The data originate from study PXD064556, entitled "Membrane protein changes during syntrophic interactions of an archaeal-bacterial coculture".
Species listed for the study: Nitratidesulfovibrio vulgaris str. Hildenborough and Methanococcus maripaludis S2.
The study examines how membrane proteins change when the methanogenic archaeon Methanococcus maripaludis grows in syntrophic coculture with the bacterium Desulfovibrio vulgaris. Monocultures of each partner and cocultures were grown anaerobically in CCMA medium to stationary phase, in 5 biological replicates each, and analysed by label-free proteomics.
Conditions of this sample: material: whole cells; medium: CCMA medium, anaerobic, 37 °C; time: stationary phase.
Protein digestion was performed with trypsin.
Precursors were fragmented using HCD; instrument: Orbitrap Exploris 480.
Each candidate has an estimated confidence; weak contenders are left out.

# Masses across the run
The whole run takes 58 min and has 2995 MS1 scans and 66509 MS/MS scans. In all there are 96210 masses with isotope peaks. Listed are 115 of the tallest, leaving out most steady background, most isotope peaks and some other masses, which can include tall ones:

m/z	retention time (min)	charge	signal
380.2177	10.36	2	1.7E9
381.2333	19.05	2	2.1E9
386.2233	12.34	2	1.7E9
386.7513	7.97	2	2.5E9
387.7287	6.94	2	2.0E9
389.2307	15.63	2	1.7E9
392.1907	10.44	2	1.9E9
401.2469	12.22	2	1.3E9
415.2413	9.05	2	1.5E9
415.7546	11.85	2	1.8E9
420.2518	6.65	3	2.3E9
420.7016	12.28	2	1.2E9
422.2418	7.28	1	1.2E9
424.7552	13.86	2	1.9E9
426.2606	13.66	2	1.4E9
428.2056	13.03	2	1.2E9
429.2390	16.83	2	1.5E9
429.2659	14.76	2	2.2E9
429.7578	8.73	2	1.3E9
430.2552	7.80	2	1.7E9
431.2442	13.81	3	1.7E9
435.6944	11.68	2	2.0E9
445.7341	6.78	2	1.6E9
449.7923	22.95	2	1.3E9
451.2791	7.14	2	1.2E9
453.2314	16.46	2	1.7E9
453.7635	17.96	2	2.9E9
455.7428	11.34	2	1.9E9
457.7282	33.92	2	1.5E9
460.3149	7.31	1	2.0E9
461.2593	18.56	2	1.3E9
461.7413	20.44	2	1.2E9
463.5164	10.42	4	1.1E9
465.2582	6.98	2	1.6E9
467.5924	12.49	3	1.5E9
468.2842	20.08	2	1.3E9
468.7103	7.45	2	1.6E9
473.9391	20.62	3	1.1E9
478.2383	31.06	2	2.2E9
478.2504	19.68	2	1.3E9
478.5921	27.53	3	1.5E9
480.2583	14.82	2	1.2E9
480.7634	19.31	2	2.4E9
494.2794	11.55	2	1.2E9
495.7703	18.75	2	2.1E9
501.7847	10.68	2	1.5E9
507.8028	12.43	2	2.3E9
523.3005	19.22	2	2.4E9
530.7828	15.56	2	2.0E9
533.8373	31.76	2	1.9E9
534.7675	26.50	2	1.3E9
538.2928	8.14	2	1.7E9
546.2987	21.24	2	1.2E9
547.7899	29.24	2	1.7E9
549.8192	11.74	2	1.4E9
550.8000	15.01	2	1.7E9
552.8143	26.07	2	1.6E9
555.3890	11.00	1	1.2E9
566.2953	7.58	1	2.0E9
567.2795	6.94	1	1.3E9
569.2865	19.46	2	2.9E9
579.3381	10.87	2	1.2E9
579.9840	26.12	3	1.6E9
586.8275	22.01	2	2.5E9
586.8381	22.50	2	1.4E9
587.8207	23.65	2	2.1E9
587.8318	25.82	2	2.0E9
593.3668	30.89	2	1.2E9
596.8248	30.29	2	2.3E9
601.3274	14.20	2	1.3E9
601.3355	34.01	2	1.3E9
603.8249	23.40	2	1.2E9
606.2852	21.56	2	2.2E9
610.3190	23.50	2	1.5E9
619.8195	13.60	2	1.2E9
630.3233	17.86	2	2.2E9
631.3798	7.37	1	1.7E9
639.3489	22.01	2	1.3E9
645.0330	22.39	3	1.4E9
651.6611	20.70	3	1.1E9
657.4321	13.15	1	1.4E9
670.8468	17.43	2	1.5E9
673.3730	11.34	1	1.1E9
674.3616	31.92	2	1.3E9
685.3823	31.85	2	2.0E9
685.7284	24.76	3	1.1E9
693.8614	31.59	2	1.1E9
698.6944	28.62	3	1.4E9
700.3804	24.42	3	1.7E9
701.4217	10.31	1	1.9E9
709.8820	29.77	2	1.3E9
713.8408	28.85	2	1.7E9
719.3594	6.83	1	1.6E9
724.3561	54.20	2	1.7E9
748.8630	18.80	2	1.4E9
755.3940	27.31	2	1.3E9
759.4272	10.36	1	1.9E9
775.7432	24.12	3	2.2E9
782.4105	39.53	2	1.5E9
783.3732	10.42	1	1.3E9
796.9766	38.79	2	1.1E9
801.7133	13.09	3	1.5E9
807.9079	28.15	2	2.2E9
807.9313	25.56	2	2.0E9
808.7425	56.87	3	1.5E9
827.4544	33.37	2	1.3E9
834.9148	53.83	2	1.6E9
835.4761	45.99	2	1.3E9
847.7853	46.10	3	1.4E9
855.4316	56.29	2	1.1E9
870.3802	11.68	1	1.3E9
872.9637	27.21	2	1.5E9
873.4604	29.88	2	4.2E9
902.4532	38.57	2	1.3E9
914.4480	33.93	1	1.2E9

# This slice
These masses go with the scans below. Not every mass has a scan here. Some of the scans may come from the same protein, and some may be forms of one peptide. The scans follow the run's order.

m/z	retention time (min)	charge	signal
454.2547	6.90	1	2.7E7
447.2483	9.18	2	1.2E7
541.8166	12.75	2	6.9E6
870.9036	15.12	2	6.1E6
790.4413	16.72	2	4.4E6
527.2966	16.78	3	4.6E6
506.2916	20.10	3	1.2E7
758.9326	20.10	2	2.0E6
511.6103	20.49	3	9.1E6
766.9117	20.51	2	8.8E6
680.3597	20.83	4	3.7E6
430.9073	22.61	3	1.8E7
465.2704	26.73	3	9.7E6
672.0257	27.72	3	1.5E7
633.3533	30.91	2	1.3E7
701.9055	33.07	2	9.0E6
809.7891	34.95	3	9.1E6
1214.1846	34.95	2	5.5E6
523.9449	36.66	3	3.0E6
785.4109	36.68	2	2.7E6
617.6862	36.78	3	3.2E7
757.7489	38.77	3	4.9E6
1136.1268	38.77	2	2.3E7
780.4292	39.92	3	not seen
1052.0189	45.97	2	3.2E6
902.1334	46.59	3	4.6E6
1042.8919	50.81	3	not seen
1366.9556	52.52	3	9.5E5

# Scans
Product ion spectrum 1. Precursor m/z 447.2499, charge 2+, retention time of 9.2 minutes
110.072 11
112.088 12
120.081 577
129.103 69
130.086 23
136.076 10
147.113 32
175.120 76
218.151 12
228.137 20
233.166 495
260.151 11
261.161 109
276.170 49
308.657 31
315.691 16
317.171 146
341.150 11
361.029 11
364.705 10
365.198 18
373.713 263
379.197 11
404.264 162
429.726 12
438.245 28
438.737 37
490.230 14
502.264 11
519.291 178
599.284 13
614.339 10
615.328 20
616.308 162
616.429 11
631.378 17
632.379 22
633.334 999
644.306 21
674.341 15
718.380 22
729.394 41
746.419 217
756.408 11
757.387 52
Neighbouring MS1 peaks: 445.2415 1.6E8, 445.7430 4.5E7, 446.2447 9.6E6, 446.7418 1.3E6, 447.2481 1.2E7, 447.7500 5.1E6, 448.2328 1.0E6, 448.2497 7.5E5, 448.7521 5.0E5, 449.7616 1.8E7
Ions assigned: {"175.120": "y_1 +R", "276.170": "y_2 +T", "404.264": "y_3 +K", "519.291": "y_4 +D", "260.151": "y_4 2+", "633.334": "y_5 +N", "317.171": "y_5 2+", "746.419": "y_6 +L", "373.713": "y_6 2+", "261.161": "b_2 +FL", "490.230": "b_4 +ND", "502.264": "y_4-NH3", "615.328": "y_5-H2O", "616.308": "y_5-NH3", "308.657": "y_5-NH3 2+", "729.394": "y_6-NH3", "364.705": "y_6-H2O 2+", "365.198": "y_6-NH3 2+", "233.166": "a_2", "438.245": "precursor-H2O 2+", "438.737": "precursor-NH3 2+", "228.137": "internal LN", "112.088": "immonium R-NH3", "120.081": "immonium F"}
Match: FLNDKTR
Probability correct: 0.99

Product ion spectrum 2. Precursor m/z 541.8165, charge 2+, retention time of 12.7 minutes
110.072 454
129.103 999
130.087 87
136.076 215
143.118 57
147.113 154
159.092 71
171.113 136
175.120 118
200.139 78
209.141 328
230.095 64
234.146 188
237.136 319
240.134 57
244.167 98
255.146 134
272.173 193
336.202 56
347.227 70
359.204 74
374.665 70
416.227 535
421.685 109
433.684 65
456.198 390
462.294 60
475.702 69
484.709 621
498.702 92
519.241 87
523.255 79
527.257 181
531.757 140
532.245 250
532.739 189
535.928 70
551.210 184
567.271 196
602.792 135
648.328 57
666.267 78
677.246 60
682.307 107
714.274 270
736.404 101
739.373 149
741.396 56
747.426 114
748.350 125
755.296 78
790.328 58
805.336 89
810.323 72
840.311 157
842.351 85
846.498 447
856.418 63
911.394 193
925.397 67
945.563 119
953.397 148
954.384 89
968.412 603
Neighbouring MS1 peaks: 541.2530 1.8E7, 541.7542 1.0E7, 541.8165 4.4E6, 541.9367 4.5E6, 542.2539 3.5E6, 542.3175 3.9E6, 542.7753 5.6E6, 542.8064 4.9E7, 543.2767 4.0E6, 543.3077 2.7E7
Ions assigned: {"147.113": "y_1 +K", "234.146": "y_2 +S", "347.227": "y_3 +L", "747.426": "y_7", "846.498": "y_8 +V", "945.563": "y_9 +V", "237.136": "b_2 +HV", "336.202": "b_3 +V", "736.404": "b_7", "129.103": "y_1-H2O", "130.087": "y_1-NH3", "209.141": "a_2", "110.072": "immonium H"}
Match: HVVVTAELSK
Probability correct: 0.99

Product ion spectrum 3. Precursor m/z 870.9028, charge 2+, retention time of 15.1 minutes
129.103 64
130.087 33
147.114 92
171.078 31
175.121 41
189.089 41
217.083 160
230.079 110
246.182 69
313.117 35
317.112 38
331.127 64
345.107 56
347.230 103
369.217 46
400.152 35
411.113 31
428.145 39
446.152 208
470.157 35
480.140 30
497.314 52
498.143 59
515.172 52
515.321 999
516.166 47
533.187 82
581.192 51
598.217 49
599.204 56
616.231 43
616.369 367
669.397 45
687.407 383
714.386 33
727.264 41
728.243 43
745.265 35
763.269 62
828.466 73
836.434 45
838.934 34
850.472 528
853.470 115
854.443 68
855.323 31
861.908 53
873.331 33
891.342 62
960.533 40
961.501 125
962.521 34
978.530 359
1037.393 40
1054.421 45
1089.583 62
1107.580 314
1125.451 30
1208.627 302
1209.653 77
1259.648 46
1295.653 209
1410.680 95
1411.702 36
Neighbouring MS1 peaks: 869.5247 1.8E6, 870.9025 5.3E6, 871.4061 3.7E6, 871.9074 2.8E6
Ions assigned: {"147.114": "y_1 +K", "246.182": "y_2 +V", "347.230": "y_3 +T", "515.321": "y_5 +PA", "616.369": "y_6 +T", "687.407": "y_7 +A", "850.472": "y_8 +Y", "978.530": "y_9 +Q", "1107.580": "y_10 +E", "1208.627": "y_11 +T", "1295.653": "y_12 +S", "1410.680": "y_13 +D", "217.083": "b_2 +TD", "331.127": "b_3 +N", "446.152": "b_4 +D", "533.187": "b_5 +S", "891.342": "b_8 +TEQ", "129.103": "y_1-H2O", "130.087": "y_1-NH3", "497.314": "y_5-H2O", "669.397": "y_7-H2O", "961.501": "y_9-NH3", "313.117": "b_3-H2O", "428.145": "b_4-H2O", "515.172": "b_5-H2O", "745.265": "b_7-H2O", "873.331": "b_8-H2O", "189.089": "a_2", "230.079": "internal DN", "317.112": "internal NDS", "345.107": "internal DND", "369.217": "internal PATV"}
Match: TDNDSTEQYATPATVK
Probability correct: 0.99

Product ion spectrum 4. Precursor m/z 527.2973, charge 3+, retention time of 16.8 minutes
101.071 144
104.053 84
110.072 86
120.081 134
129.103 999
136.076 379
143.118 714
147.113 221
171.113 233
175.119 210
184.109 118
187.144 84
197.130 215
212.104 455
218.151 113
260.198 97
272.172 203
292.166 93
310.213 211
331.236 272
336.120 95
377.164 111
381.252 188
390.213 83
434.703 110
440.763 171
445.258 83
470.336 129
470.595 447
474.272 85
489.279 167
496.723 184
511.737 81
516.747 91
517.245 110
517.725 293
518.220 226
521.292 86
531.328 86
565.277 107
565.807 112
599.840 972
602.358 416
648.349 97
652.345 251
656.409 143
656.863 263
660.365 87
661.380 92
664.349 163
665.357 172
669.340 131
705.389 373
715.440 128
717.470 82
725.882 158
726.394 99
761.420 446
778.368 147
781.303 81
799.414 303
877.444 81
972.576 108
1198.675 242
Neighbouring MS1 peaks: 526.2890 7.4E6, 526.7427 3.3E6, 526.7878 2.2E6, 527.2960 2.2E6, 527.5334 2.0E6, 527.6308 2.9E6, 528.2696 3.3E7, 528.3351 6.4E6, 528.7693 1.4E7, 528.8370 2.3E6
Ions assigned: {"147.113": "y_1 +K", "260.198": "y_2 +L", "187.144": "y_3 2+ +I", "470.336": "y_4 +P", "972.576": "y_9", "1198.675": "y_11 +PE", "599.840": "y_11 2+", "656.863": "y_12 2+ +N", "705.389": "y_13 2+ +P", "470.595": "y_13 3+", "171.113": "b_2 +AV", "129.103": "y_1-H2O", "648.349": "y_12-NH3 2+", "143.118": "a_2", "521.292": "precursor-H2O 3+"}
Match: AVPNPESTKGEPILK
Probability correct: 0.99
Another precursor seems to contribute: AGQFYVTNR, charge 2, m/z 528.27; its peaks: y_1 175.119, y_3 390.213, y_4 489.279, y_5 652.345, y_6 799.414

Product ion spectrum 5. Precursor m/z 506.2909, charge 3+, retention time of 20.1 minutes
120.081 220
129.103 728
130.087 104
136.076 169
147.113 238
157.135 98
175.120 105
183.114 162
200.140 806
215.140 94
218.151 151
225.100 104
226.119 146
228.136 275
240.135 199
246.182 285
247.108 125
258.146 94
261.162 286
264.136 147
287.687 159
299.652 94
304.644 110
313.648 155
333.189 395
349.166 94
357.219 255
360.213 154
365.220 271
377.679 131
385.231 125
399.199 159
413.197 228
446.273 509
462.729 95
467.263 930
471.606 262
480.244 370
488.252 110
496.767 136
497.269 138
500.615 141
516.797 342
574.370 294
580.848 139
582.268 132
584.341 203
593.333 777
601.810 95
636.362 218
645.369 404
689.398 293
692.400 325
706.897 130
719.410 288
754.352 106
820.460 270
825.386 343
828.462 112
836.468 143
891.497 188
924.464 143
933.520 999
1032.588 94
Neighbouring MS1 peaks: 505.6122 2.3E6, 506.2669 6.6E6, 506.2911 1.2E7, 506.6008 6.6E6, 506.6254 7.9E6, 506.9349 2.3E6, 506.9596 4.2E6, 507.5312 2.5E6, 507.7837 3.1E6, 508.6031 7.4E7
Ions assigned: {"175.120": "y_1 +R", "333.189": "y_3 +GT", "446.273": "y_4 +I", "574.370": "y_5 +K", "287.687": "y_5 2+", "689.398": "y_6 +D", "836.468": "y_7 +F", "933.520": "y_8 +P", "467.263": "y_8 2+", "1032.588": "y_9 +V", "516.797": "y_9 2+", "580.848": "y_10 2+ +K", "645.369": "y_11 2+ +E", "228.136": "b_2 +NL", "584.341": "b_5 +EKV", "828.462": "b_7 +PF", "636.362": "y_11-H2O 2+", "200.140": "a_2", "500.615": "precursor-NH3 3+", "240.135": "internal EK-H2O", "258.146": "internal EK", "488.252": "internal PFDK", "120.081": "immonium F"}
Match: NLEKVPFDKIGTR
Probability correct: 0.99

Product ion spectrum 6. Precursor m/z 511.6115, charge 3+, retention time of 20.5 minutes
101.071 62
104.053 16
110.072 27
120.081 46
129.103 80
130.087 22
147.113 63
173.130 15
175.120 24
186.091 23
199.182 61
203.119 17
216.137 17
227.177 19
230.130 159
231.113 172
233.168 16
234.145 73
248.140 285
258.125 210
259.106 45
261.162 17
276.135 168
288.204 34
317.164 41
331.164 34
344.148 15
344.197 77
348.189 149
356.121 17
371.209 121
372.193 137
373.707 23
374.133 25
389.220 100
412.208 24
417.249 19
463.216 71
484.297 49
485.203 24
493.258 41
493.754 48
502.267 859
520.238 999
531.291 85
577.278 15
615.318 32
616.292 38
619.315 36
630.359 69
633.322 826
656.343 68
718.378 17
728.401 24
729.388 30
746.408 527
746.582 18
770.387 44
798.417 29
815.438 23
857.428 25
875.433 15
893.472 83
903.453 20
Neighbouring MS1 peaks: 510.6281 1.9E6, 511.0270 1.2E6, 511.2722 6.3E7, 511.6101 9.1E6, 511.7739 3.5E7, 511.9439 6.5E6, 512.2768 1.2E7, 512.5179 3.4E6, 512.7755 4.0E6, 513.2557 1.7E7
Ions assigned: {"175.120": "y_1 +R", "288.204": "y_2 +I", "417.249": "y_3 +E", "531.291": "y_4 +N", "630.359": "y_5 +V", "815.438": "y_7 +GQ", "619.315": "b_5", "718.378": "b_6 +V", "903.453": "b_8 +GQ", "798.417": "y_7-NH3", "493.258": "b_9-NH3 2+", "101.071": "immonium Q", "120.081": "immonium F"}
Match: FKDVEVGQVNEIR
Probability correct: 0.90
Another precursor seems to contribute: QFIIGDNSK, charge 2, m/z 511.27; its peaks: y_1 147.113, y_2 234.145, b_2 276.135, y_3 348.189, b_3 389.220, y_4 463.216, y_5 520.238, y_6 633.322, y_7 746.408, b_8 875.433, y_8 893.472

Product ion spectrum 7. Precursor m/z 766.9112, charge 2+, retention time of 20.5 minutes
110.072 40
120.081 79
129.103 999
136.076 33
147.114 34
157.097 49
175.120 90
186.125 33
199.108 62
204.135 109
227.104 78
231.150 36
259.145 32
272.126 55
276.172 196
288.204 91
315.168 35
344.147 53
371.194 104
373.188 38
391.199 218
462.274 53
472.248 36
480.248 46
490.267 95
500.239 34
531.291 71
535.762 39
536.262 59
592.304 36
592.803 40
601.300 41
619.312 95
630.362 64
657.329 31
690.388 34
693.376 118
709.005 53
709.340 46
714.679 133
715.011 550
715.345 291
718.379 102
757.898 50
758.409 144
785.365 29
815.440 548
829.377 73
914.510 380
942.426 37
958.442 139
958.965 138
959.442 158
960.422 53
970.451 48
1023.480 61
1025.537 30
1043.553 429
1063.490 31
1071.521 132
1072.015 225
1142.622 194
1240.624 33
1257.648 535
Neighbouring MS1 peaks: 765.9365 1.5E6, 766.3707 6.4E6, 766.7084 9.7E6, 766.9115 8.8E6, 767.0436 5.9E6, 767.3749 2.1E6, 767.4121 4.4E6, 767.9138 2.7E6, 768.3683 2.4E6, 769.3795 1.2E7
Same neutral mass as scan 6, at another charge and at about the same time. Recurring here: that scan's b_5, b_6, y_1, y_2, y_4, y_5 and y_7.
Ions assigned: {"175.120": "y_1 +R", "288.204": "y_2 +I", "531.291": "y_4 +NE", "630.362": "y_5 +V", "815.440": "y_7 +GQ", "914.510": "y_8 +V", "1043.553": "y_9 +E", "1142.622": "y_10 +V", "1257.648": "y_11 +D", "693.376": "y_12 2+ +K", "276.172": "b_2 +FK", "391.199": "b_3 +D", "490.267": "b_4 +V", "619.312": "b_5 +E", "718.379": "b_6 +V", "1025.537": "y_9-H2O", "1240.624": "y_11-NH3", "259.145": "b_2-NH3", "373.188": "b_3-H2O", "601.300": "b_5-H2O", "462.274": "a_4", "690.388": "a_6", "757.898": "precursor-H2O 2+", "129.103": "internal VG-CO", "157.097": "internal VG", "344.147": "internal DVE", "120.081": "immonium F"}
Match: FKDVEVGQVNEIR
Probability correct: 0.99

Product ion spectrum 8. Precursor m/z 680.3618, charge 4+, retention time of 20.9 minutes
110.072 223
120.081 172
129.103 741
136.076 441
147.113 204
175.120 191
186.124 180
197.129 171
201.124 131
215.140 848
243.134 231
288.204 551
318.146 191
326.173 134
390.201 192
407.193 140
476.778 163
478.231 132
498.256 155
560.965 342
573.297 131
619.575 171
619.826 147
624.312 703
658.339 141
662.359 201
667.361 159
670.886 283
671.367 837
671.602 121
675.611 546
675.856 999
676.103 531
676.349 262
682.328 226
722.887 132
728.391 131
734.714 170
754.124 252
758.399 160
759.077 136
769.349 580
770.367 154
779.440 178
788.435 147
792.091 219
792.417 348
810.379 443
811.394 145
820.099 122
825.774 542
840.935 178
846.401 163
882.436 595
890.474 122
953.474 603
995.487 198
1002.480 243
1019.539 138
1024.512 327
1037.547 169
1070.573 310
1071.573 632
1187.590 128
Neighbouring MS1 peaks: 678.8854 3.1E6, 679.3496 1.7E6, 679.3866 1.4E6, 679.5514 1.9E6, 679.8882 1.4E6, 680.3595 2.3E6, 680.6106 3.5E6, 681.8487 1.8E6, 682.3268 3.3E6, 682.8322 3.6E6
Ions assigned: {"147.113": "y_1 +K", "390.201": "y_3 +NE", "624.312": "y_5 +PH", "810.379": "y_7 +GE", "995.487": "y_9 +GK", "498.256": "y_9 2+", "728.391": "y_13 2+", "792.417": "y_14 2+ +Q", "840.935": "y_15 2+ +P", "560.965": "y_15 3+", "734.714": "y_19 3+", "758.399": "y_20 3+ +A", "792.091": "y_21 3+ +T", "825.774": "y_22 3+ +T", "619.575": "y_22 4+", "243.134": "b_2 +EL", "1037.547": "b_9", "788.435": "b_14 2+", "890.474": "b_16 2+ +FG", "129.103": "y_1-H2O", "619.826": "y_11-NH3 2+", "676.349": "y_12-NH3 2+", "326.173": "b_3-H2O", "1019.539": "b_9-H2O", "722.887": "b_13-H2O 2+", "779.440": "b_14-H2O 2+", "215.140": "a_2", "675.611": "precursor-H2O 4+", "675.856": "precursor-NH3 4+", "186.124": "internal GK", "201.124": "internal SL", "110.072": "immonium H", "120.081": "immonium F", "676.103": "precursor-NH3 4+ M+1"}
Match: ELTTAIDRHPQSLLFGKGEPHNEK via the M+1 peak
Probability correct: 0.99

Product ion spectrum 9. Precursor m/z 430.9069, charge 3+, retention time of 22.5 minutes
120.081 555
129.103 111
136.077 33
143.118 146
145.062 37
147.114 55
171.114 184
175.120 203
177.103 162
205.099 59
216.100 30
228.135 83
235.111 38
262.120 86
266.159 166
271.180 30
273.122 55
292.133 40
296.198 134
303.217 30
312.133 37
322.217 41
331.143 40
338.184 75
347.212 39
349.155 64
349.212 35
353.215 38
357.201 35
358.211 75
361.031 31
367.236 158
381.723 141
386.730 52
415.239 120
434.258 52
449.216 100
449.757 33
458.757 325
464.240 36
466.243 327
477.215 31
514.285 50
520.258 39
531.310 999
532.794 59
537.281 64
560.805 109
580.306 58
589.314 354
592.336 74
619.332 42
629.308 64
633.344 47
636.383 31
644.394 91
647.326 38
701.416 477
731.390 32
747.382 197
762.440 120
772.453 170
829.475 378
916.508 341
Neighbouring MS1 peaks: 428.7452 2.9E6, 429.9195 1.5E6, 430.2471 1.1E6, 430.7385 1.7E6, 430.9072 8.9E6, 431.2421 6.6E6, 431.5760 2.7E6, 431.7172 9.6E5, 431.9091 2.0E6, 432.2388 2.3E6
Ions assigned: {"175.120": "y_1 +R", "303.217": "y_2 +K", "434.258": "y_3 +M", "531.310": "y_4 +P", "266.159": "y_4 2+", "644.394": "y_5 +L", "701.416": "y_6 +G", "772.453": "y_7 +A", "386.730": "y_7 2+", "829.475": "y_8 +G", "415.239": "y_8 2+", "916.508": "y_9 +S", "458.757": "y_9 2+", "560.805": "y_11 2+ +GF", "589.314": "y_12 2+ +G", "171.114": "b_2 +LG", "228.135": "b_3 +G", "514.285": "y_4-NH3", "449.757": "y_9-H2O 2+", "580.306": "y_12-H2O 2+", "629.308": "b_8-H2O", "143.118": "a_2", "145.062": "internal SG", "177.103": "internal GF-CO", "205.099": "internal GF", "216.100": "internal SGA", "235.111": "internal FS", "262.120": "internal GGF", "273.122": "internal SGAG", "292.133": "internal GFS", "349.155": "internal GGFS", "120.081": "immonium F"}
Match: LGGFSGAGLPMKR
Probability correct: 0.99

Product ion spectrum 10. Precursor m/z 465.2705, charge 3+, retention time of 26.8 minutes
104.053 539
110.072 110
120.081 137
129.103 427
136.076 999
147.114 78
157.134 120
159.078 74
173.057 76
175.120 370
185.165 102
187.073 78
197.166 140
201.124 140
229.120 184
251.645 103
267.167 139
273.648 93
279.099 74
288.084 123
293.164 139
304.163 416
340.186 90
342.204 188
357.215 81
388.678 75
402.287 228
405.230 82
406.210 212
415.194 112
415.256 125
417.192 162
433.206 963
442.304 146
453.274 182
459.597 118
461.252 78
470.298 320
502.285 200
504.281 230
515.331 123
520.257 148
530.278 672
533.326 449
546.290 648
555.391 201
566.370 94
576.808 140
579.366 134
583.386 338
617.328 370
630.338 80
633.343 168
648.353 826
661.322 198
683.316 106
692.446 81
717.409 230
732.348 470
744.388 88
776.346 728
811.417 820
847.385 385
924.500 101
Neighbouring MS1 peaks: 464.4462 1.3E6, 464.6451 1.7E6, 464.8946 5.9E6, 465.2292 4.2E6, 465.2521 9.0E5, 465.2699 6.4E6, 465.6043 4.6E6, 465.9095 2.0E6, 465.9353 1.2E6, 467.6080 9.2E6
Ions assigned: {"147.114": "y_1 +K", "402.287": "y_3 +VR", "533.326": "y_4 +M", "267.167": "y_4 2+", "648.353": "y_5 +D", "811.417": "y_6 +Y", "406.210": "y_6 2+", "924.500": "y_7 +I", "576.808": "y_9 2+ +DL", "633.343": "y_10 2+ +I", "357.215": "b_3 +KID", "470.298": "b_4 +L", "583.386": "b_5 +I", "546.290": "b_9 2+", "129.103": "y_1-H2O", "630.338": "y_5-H2O", "340.186": "b_3-NH3", "453.274": "b_4-NH3", "442.304": "a_4", "555.391": "a_5", "459.597": "precursor-NH3 3+", "201.124": "internal ID-CO", "229.120": "internal ID", "279.099": "internal YD", "342.204": "internal IDL", "104.053": "immonium M", "136.076": "immonium Y"}
Match: KIDLIYDMVRK
Probability correct: 0.99

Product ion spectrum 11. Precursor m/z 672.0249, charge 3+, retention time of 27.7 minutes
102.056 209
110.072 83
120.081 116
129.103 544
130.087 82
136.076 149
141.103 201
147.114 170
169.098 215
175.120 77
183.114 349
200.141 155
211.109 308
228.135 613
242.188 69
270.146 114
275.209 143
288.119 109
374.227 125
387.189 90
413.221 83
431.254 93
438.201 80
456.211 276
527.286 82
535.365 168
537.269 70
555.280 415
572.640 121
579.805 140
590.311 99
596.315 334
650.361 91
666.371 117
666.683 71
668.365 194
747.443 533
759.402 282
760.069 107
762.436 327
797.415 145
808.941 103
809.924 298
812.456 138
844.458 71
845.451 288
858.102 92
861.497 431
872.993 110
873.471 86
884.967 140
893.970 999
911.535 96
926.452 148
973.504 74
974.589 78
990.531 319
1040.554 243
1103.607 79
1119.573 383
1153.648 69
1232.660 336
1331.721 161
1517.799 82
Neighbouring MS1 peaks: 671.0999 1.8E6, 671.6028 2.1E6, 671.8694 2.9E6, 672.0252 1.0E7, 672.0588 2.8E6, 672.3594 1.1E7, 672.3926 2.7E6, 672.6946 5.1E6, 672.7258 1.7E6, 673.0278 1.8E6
Ions assigned: none
Match: not identified
A peptide near this m/z would explain some peaks: GVIKVGEEVEIVGIKDTTK, charge 3, m/z 672.06; its peaks: y_1 147.114, y_7 762.436, b_8 812.456, y_9 974.589, b_11 1153.648, y_14 1517.799

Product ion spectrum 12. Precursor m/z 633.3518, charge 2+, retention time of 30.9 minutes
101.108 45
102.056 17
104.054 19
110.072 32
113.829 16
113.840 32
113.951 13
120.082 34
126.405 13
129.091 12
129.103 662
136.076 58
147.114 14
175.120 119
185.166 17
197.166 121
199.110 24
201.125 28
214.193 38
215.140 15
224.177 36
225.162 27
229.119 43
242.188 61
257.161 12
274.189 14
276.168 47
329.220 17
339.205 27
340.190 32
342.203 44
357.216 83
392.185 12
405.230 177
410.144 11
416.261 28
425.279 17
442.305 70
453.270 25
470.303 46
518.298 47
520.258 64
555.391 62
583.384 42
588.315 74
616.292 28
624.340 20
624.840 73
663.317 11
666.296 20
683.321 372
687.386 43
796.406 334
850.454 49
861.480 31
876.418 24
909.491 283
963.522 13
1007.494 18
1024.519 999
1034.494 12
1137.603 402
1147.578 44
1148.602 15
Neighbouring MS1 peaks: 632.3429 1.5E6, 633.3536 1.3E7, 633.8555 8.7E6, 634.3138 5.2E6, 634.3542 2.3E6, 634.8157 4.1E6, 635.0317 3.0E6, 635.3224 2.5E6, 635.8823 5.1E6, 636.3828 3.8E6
Compared with scan 10, this peptide measures about 128.10 Da lighter. The peaks in common include scan 10's b_3, b_4 and b_5. Moved by the same mass: scan 10's y_3 to 274.189 (y_2 here), y_4 to 405.230 (y_3 here), y_5 to 520.258 (y_4 here), y_6 to 683.321 (y_5 here), y_7 to 796.406 (y_6 here).
Ions assigned: {"175.120": "y_1 +R", "274.189": "y_2 +V", "405.230": "y_3 +M", "520.258": "y_4 +D", "683.321": "y_5 +Y", "796.406": "y_6 +I", "909.491": "y_7 +L", "1024.519": "y_8 +D", "1137.603": "y_9 +I", "242.188": "b_2 +KI", "357.216": "b_3 +D", "470.303": "b_4 +L", "583.384": "b_5 +I", "861.480": "b_7 +YD", "257.161": "y_2-NH3", "666.296": "y_5-NH3", "1007.494": "y_8-NH3", "224.177": "b_2-H2O", "225.162": "b_2-NH3", "339.205": "b_3-H2O", "340.190": "b_3-NH3", "453.270": "b_4-NH3", "101.108": "a_1", "214.193": "a_2", "329.220": "a_3", "442.305": "a_4", "555.391": "a_5", "624.840": "precursor-NH3 2+", "201.125": "internal ID-CO", "229.119": "internal ID", "342.203": "internal IDL", "392.185": "internal IYD", "104.054": "immonium M", "136.076": "immonium Y"}
Match: KIDLIYDMVR
Probability correct: 0.99

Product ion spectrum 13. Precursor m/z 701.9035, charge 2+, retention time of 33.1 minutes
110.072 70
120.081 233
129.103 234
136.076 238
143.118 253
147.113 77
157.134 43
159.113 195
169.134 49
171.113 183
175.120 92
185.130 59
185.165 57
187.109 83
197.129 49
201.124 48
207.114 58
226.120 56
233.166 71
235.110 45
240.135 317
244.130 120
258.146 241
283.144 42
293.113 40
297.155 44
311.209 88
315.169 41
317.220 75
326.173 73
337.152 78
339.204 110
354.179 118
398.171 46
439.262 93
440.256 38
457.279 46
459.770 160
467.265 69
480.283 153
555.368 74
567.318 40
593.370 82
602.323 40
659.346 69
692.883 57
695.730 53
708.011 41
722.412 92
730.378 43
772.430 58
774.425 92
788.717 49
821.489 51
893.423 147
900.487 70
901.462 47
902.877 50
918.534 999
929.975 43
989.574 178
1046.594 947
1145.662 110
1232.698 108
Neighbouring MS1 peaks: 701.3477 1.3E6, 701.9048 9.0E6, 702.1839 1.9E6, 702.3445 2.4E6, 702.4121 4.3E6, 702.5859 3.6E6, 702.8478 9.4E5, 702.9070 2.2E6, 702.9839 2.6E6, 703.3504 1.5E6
Ions assigned: {"147.113": "y_1 +K", "317.220": "y_3 +GI", "480.283": "y_4 +Y", "593.370": "y_5 +L", "722.412": "y_6 +E", "918.534": "y_8 +PV", "459.770": "y_8 2+", "989.574": "y_9 +A", "1046.594": "y_10 +G", "1145.662": "y_11 +V", "1232.698": "y_12 +S", "171.113": "b_2 +GL", "258.146": "b_3 +S", "129.103": "y_1-H2O", "240.135": "b_3-H2O", "339.204": "b_4-H2O", "467.265": "b_6-H2O", "143.118": "a_2", "159.113": "internal SV-CO", "169.134": "internal PV-CO", "187.109": "internal SV", "197.129": "internal PV", "201.124": "internal LS", "226.120": "internal GAP", "244.130": "internal SVG", "315.169": "internal SVGA", "326.173": "internal PVE", "602.323": "internal PVELY", "659.346": "internal PVELYG", "136.076": "immonium Y"}
Match: GLSVGAPVELYGIK
Probability correct: 0.99

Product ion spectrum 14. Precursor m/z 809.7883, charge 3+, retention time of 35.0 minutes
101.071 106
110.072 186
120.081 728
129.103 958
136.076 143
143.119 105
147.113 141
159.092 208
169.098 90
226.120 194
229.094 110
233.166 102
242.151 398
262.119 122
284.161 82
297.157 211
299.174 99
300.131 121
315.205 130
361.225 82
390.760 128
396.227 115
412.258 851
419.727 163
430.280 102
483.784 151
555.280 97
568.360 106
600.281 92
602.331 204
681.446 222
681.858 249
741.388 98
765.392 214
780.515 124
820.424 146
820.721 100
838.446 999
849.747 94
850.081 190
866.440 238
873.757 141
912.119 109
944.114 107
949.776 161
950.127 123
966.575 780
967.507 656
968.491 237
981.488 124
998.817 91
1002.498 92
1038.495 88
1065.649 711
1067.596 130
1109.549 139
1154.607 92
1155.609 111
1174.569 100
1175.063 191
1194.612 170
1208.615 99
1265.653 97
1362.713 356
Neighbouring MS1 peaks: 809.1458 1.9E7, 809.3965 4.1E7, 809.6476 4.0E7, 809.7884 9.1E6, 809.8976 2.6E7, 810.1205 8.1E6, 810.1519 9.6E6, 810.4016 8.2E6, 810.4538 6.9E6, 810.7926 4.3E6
Ions assigned: {"430.280": "y_4", "602.331": "y_6 +GD", "765.392": "y_7 +Y", "866.440": "y_8 +T", "1194.612": "y_12", "1265.653": "y_13 +A", "1362.713": "y_14 +P", "681.858": "y_14 2+", "568.360": "b_5", "681.446": "b_6 +L", "780.515": "b_7 +V", "390.760": "b_7 2+", "966.575": "b_9 +AD", "1065.649": "b_10 +V", "120.081": "b_2-NH3 2+", "226.120": "internal PAG", "297.157": "internal PAGA", "299.174": "internal AGAV", "396.227": "internal PAGAV", "412.258": "internal VLQA", "101.071": "immonium Q", "136.076": "immonium Y"}
Match: RVLQALVADVPAGAVTTYGDLAAR
Probability correct: 0.90

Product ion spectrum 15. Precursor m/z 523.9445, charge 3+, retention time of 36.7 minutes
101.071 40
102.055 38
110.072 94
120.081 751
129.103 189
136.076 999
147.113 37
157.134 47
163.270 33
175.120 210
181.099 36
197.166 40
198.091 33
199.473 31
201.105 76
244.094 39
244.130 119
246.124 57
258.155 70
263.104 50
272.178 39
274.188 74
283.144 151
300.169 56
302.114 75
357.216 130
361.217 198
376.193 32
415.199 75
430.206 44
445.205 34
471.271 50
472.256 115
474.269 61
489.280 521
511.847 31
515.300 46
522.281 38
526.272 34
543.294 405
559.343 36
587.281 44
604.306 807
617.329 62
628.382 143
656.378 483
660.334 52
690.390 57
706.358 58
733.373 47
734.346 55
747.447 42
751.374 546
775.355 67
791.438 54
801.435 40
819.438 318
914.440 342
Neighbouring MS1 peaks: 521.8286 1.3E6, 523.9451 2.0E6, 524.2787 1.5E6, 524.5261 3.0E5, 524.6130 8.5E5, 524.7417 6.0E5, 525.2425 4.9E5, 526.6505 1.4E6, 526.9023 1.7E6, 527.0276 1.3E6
Ions assigned: {"175.120": "y_1 +R", "274.188": "y_2 +V", "361.217": "y_3 +S", "489.280": "y_4 +Q", "604.306": "y_5 +D", "751.374": "y_6 +F", "376.193": "y_6 2+", "914.440": "y_7 +Y", "244.130": "b_2 +KD", "430.206": "b_3 +W", "543.294": "b_4 +L", "656.378": "b_5 +I", "819.438": "b_6 +Y", "471.271": "y_4-H2O", "472.256": "y_4-NH3", "587.281": "y_5-NH3", "734.346": "y_6-NH3", "526.272": "b_4-NH3", "801.435": "b_6-H2O", "515.300": "a_4", "628.382": "a_5", "244.094": "internal DQ", "263.104": "internal FD", "272.178": "internal WL-CO", "300.169": "internal WL", "302.114": "internal DW", "415.199": "internal DWL", "101.071": "immonium Q", "120.081": "immonium F", "136.076": "immonium Y"}
Match: KDWLIYFDQSVR
Probability correct: 0.99

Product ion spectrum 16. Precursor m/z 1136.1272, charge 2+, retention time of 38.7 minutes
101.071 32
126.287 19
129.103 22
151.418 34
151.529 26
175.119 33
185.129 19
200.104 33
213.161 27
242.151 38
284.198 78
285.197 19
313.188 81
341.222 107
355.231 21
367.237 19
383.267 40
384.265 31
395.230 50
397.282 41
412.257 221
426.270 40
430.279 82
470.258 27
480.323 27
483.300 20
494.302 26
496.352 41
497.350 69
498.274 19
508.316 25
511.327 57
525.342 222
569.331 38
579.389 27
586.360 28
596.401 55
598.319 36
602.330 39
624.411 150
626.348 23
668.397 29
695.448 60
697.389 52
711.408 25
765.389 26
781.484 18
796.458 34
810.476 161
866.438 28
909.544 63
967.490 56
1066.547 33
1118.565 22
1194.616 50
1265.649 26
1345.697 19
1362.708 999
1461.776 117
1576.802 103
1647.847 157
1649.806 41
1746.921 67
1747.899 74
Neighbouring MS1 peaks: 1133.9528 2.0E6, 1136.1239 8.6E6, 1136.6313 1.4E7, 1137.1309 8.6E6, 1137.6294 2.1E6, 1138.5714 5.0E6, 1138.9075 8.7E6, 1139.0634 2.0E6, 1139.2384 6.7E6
Against scan 14, the neutral mass is about 156.10 Da lighter. Shared peaks include scan 14's y_4, y_6, y_7, y_8, y_12, y_13 and y_14. Moved by the same mass: that scan's b_5 to 412.257 (b_4 here), b_6 to 525.342 (b_5 here), b_7 to 624.411 (b_6 here), b_9 to 810.476 (b_8 here), b_10 to 909.544 (b_9 here).
Ions assigned: {"175.119": "y_1 +R", "430.279": "y_4 +LAA", "602.330": "y_6 +GD", "765.389": "y_7 +Y", "866.438": "y_8 +T", "967.490": "y_9 +T", "1194.616": "y_12 +GAV", "1265.649": "y_13 +A", "1362.708": "y_14 +P", "1461.776": "y_15 +V", "1576.802": "y_16 +D", "1647.847": "y_17 +A", "1746.921": "y_18 +V", "213.161": "b_2 +VL", "341.222": "b_3 +Q", "412.257": "b_4 +A", "525.342": "b_5 +L", "624.411": "b_6 +V", "695.448": "b_7 +A", "810.476": "b_8 +D", "909.544": "b_9 +V", "395.230": "b_4-NH3", "508.316": "b_5-NH3", "384.265": "a_4", "497.350": "a_5", "185.129": "internal AL", "200.104": "internal QA", "242.151": "internal LQ", "284.198": "internal ALV", "313.188": "internal LQA", "426.270": "internal LQAL", "101.071": "immonium Q"}
Match: VLQALVADVPAGAVTTYGDLAAR
Probability correct: 0.99

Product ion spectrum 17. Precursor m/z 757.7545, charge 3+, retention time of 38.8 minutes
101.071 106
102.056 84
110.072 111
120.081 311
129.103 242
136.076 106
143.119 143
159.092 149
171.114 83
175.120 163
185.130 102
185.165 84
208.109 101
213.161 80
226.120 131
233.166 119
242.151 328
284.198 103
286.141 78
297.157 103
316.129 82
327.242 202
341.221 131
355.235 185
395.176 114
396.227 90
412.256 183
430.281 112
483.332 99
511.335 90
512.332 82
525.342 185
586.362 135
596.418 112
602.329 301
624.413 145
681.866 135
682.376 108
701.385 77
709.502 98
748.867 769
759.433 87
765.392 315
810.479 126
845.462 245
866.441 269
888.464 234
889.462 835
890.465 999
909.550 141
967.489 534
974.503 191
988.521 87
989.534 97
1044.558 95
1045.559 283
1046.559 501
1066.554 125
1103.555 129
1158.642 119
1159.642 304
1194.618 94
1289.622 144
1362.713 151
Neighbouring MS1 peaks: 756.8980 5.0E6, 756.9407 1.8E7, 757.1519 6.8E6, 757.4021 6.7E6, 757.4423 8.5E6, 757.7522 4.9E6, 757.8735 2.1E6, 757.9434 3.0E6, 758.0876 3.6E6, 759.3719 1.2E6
Same neutral mass as scan 16, at another charge and at about the same time. Shared peaks include scan 16's y_1, y_4, y_6, y_7, y_8, y_9, y_12 and y_14.
Ions assigned: {"175.120": "y_1 +R", "430.281": "y_4 +LAA", "602.329": "y_6 +GD", "765.392": "y_7 +Y", "866.441": "y_8 +T", "967.489": "y_9 +T", "1066.554": "y_10 +V", "1194.618": "y_12 +GA", "1362.713": "y_14 +PA", "681.866": "y_14 2+", "213.161": "b_2 +VL", "341.221": "b_3 +Q", "412.256": "b_4 +A", "525.342": "b_5 +L", "624.413": "b_6 +V", "810.479": "b_8 +AD", "909.550": "b_9 +V", "185.165": "a_2", "226.120": "internal PAG", "284.198": "internal ALV", "286.141": "internal VAD", "297.157": "internal PAGA", "355.235": "internal ALVA", "396.227": "internal PAGAV", "101.071": "immonium Q", "136.076": "immonium Y"}
Match: VLQALVADVPAGAVTTYGDLAAR
Probability correct: 0.99
Another precursor seems to contribute: KAAVILISDGEANVGMDPVTAAK, charge 3, m/z 757.41; its peaks: b_5 483.332, y_6 586.362, b_6 596.418, y_7 701.385, b_7 709.502, y_10 988.521

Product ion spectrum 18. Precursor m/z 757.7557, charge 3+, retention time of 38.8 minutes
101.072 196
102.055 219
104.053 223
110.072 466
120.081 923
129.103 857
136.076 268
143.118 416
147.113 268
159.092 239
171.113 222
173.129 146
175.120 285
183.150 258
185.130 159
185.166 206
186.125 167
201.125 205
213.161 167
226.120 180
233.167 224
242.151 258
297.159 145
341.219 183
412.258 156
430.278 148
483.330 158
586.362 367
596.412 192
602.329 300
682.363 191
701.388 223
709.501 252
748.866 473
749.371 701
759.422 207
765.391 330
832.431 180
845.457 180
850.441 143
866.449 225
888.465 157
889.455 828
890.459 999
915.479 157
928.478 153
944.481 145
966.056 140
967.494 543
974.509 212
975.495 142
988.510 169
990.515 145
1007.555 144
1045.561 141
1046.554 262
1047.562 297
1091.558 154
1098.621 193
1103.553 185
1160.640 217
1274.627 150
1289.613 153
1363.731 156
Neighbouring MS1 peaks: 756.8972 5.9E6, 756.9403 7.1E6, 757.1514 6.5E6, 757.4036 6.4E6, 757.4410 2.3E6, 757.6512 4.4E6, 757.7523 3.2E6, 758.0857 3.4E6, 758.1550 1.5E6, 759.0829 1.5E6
The same precursor as scan 17 and at about the same time. Shared peaks include that scan's b_3, b_4, y_1, y_4, y_6, y_7, y_8 and y_9.
Ions assigned: {"175.120": "y_1 +R", "430.278": "y_4 +LAA", "602.329": "y_6 +GD", "765.391": "y_7 +Y", "866.449": "y_8 +T", "967.494": "y_9 +T", "213.161": "b_2 +VL", "341.219": "b_3 +Q", "412.258": "b_4 +A", "185.166": "a_2", "101.072": "immonium Q", "136.076": "immonium Y"}
Match: VLQALVADVPAGAVTTYGDLAAR
Probability correct: 0.90
Another precursor seems to contribute: KAAVILISDGEANVGMDPVTAAK, charge 3, m/z 757.41; its peaks: y_1 147.113, b_5 483.330, y_6 586.362, y_7 701.388, b_7 709.501, y_8 832.431, y_9 889.455

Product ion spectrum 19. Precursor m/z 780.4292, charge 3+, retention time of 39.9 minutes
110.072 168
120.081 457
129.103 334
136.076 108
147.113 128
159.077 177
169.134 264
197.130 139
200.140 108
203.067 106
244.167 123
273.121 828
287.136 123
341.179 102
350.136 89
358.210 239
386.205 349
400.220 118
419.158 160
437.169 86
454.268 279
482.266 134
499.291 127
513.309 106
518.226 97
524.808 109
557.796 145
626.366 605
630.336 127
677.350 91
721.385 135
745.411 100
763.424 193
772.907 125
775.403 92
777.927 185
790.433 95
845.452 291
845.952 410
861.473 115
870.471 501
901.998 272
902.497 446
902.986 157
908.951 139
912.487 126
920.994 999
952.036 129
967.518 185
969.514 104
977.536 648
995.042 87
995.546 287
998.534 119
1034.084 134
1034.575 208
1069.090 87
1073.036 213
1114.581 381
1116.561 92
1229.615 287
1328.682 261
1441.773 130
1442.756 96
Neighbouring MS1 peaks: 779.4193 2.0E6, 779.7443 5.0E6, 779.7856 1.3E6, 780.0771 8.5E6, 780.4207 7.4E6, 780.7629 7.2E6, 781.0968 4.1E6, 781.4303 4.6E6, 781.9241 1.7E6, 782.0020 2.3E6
Ions assigned: {"147.113": "y_1 +K", "244.167": "y_2 +P", "626.366": "y_5 +PRE", "763.424": "y_6 +H", "967.518": "y_8 +GF", "1114.581": "y_9 +F", "557.796": "y_9 2+", "1229.615": "y_10 +D", "1328.682": "y_11 +V", "1441.773": "y_12 +L", "721.385": "y_12 2+", "777.927": "y_13 2+ +L", "870.471": "y_15 2+ +GQ", "920.994": "y_16 2+ +T", "977.536": "y_17 2+ +L", "1034.084": "y_18 2+ +L", "159.077": "b_2 +TG", "273.121": "b_3 +N", "386.205": "b_4 +L", "499.291": "b_5 +L", "129.103": "y_1-H2O", "745.411": "y_6-H2O", "912.487": "y_16-NH3 2+", "482.266": "b_5-NH3", "358.210": "a_4", "287.136": "internal TGQ", "400.220": "internal LTGQ", "110.072": "immonium H", "120.081": "immonium F"}
Match: TGNLLTGQLLVDFGFHPREPK
Probability correct: 0.99

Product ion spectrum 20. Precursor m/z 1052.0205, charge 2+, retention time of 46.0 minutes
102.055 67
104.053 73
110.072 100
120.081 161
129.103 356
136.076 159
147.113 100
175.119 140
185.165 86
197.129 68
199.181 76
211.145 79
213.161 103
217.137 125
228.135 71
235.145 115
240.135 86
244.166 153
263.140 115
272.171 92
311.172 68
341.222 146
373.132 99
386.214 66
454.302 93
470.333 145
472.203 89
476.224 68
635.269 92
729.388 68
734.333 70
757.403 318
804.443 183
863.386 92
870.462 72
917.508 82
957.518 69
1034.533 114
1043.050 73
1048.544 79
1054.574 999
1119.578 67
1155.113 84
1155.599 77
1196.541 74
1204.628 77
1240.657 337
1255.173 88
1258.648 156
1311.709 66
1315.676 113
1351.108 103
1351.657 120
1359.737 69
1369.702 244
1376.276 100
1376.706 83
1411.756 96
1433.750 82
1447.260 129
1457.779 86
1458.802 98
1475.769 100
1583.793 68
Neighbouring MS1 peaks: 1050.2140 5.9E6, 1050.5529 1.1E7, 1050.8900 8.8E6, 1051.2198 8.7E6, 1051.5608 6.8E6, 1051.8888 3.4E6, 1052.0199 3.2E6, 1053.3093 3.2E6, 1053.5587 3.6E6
Ions assigned: {"175.119": "y_1 +R", "476.224": "y_3 +WD", "757.403": "y_6 +PLA", "957.518": "y_8 +SL", "1054.574": "y_9 +P", "1240.657": "y_10 +W", "1369.702": "y_11 +E", "1583.793": "y_13 +DV", "263.140": "b_2 +YV", "635.269": "b_6", "734.333": "b_7 +V", "863.386": "b_8 +E", "235.145": "a_2", "228.135": "internal VAG", "102.055": "immonium E", "136.076": "immonium Y"}
Match: YVAGEDVEWPSLPLAWDR
Probability correct: 0.99

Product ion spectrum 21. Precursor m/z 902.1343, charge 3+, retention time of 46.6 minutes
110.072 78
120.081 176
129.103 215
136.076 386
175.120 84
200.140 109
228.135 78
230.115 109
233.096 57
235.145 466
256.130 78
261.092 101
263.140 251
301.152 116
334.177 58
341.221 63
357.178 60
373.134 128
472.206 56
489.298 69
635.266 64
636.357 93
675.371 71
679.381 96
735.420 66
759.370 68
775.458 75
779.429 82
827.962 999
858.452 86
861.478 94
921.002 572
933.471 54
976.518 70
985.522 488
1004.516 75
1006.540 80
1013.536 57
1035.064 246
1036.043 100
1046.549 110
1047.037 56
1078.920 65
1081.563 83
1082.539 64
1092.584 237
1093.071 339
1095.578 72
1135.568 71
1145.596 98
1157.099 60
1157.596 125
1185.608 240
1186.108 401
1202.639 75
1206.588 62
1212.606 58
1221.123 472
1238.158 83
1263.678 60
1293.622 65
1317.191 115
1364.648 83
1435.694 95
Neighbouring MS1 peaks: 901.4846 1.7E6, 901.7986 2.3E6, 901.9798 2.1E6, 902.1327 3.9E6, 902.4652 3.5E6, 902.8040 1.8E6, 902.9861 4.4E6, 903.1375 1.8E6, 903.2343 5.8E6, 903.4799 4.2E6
Ions assigned: {"175.120": "y_1 +R", "775.458": "y_6", "679.381": "y_11 2+", "779.429": "y_13 2+ +SL", "827.962": "y_14 2+ +P", "921.002": "y_15 2+ +W", "985.522": "y_16 2+ +E", "1035.064": "y_17 2+ +V", "1092.584": "y_18 2+ +D", "1157.099": "y_19 2+ +E", "1185.608": "y_20 2+ +G", "1221.123": "y_21 2+ +A", "263.140": "b_2 +YV", "334.177": "b_3 +A", "635.266": "b_6 +GED", "976.518": "y_16-H2O 2+", "1212.606": "y_21-NH3 2+", "235.145": "a_2", "228.135": "internal VAG", "357.178": "internal VAGE", "373.134": "internal AGED", "120.081": "immonium F", "136.076": "immonium Y", "1157.596": "y_19 2+ M+1", "1186.108": "y_20 2+ M+1"}
Match: YVAGEDVEWPSLPLAWDRVTPFR via the M+1 peak
Probability correct: 0.99

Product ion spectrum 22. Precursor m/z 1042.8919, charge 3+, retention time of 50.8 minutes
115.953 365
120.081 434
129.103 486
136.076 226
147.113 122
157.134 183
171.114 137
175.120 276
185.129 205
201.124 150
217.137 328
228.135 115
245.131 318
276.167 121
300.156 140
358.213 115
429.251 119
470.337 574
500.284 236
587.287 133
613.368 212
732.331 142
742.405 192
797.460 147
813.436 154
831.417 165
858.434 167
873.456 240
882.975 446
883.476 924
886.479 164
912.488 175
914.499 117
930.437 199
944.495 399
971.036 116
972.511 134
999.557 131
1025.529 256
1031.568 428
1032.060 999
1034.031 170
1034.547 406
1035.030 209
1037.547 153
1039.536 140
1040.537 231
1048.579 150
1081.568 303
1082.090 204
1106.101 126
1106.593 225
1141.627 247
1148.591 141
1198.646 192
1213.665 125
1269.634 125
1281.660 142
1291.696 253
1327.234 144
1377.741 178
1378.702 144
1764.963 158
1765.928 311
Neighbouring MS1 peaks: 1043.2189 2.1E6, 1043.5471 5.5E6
Ions assigned: {"175.120": "y_1 +R", "276.167": "y_2 +T", "797.460": "y_7", "912.488": "y_8 +D", "1040.537": "y_9 +Q", "882.975": "y_16 2+", "1031.568": "y_19 2+ +PSI", "185.129": "b_2 +LA", "157.134": "a_2", "120.081": "immonium F", "136.076": "immonium Y", "883.476": "y_16 2+ M+1"}
Match: LAFENGYAVVPSIPGSLEQIQDSIAHITR via the M+1 peak
Probability correct: 0.70
Competing matches: LAFEN(deam)GYAVVPSIPGSLEQIQDSIAHITR 0.10; MLETAGEIADGVLINASNPKDFEAAVPLIK 0.05

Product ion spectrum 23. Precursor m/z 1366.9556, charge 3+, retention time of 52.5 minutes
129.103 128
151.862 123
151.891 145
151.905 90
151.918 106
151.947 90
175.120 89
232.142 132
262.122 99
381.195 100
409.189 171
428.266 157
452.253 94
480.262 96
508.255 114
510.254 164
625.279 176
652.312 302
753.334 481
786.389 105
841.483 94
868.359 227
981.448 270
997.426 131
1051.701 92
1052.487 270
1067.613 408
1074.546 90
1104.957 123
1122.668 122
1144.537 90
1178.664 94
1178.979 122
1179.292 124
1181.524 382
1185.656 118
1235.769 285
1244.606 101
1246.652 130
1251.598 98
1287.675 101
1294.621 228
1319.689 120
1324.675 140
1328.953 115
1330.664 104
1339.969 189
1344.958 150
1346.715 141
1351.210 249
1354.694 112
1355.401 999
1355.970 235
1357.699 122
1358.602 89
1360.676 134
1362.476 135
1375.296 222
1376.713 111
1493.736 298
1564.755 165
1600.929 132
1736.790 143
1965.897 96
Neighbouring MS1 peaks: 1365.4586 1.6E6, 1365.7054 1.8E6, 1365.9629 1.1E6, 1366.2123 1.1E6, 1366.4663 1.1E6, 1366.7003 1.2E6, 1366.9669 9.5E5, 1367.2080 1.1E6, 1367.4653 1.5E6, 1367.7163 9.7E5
Ions assigned: none
Match: unknown

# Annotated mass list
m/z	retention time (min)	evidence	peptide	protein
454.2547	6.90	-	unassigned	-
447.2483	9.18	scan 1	FLNDKTR	pqiB
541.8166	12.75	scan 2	HVVVTAELSK	pqiB
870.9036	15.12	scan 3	TDNDSTEQYATPATVK	pqiB
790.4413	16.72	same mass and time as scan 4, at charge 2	AVPNPESTKGEPILK	pqiB
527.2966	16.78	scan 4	AVPNPESTKGEPILK	pqiB
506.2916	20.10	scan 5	NLEKVPFDKIGTR	pqiB
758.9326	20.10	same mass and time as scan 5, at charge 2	NLEKVPFDKIGTR	pqiB
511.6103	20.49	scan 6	FKDVEVGQVNEIR	pqiB
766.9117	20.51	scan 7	FKDVEVGQVNEIR	pqiB
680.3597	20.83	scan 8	ELTTAIDRHPQSLLFGKGEPHNEK via the M+1 peak	pqiB
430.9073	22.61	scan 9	LGGFSGAGLPMKR	Methylated-DNA--protein-cysteine methyltransferase (Q72DY8)
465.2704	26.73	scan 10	KIDLIYDMVRK	pqiB
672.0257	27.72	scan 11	unassigned	-
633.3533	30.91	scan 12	KIDLIYDMVR	pqiB
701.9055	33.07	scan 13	GLSVGAPVELYGIK	pqiB
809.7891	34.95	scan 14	RVLQALVADVPAGAVTTYGDLAAR	Methylated-DNA--protein-cysteine methyltransferase (Q72DY8)
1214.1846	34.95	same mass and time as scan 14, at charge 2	RVLQALVADVPAGAVTTYGDLAAR	Methylated-DNA--protein-cysteine methyltransferase (Q72DY8)
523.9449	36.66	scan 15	KDWLIYFDQSVR	pqiB
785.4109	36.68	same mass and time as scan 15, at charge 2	KDWLIYFDQSVR	pqiB
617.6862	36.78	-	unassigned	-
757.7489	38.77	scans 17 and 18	VLQALVADVPAGAVTTYGDLAAR	Methylated-DNA--protein-cysteine methyltransferase (Q72DY8)
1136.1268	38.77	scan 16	VLQALVADVPAGAVTTYGDLAAR	Methylated-DNA--protein-cysteine methyltransferase (Q72DY8)
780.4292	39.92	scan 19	TGNLLTGQLLVDFGFHPREPK	pqiB
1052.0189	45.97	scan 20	YVAGEDVEWPSLPLAWDR	Methylated-DNA--protein-cysteine methyltransferase (Q72DY8)
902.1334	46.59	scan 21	YVAGEDVEWPSLPLAWDRVTPFR via the M+1 peak	Methylated-DNA--protein-cysteine methyltransferase (Q72DY8)
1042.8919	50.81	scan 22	LAFENGYAVVPSIPGSLEQIQDSIAHITR via the M+1 peak (uncertain)	pqiB, if the peptide is right
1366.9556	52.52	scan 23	unassigned	-

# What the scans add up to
- Scans 1, 2, 3, 4, 5, 6, 7, 8, 10, 12, 13, 15 and 19: 12 peptides of Paraquat-inducible protein B (pqiB, Q726I1, Nitratidesulfovibrio vulgaris). These scans cover residues 2-17, 70-82, 89-98, 103-109, 292-317, 323-333, 354-368, 382-402, 434-446 and 520-543 of its 543 residues. Scan 22 may belong here too.
- Scans 9, 14, 16, 17, 18, 20 and 21: 5 peptides of Methylated-DNA--protein-cysteine methyltransferase (DVU_0791, Q72DY8, Nitratidesulfovibrio vulgaris). These scans cover residues 52-74, 76-99 and 134-146 of its 161 residues.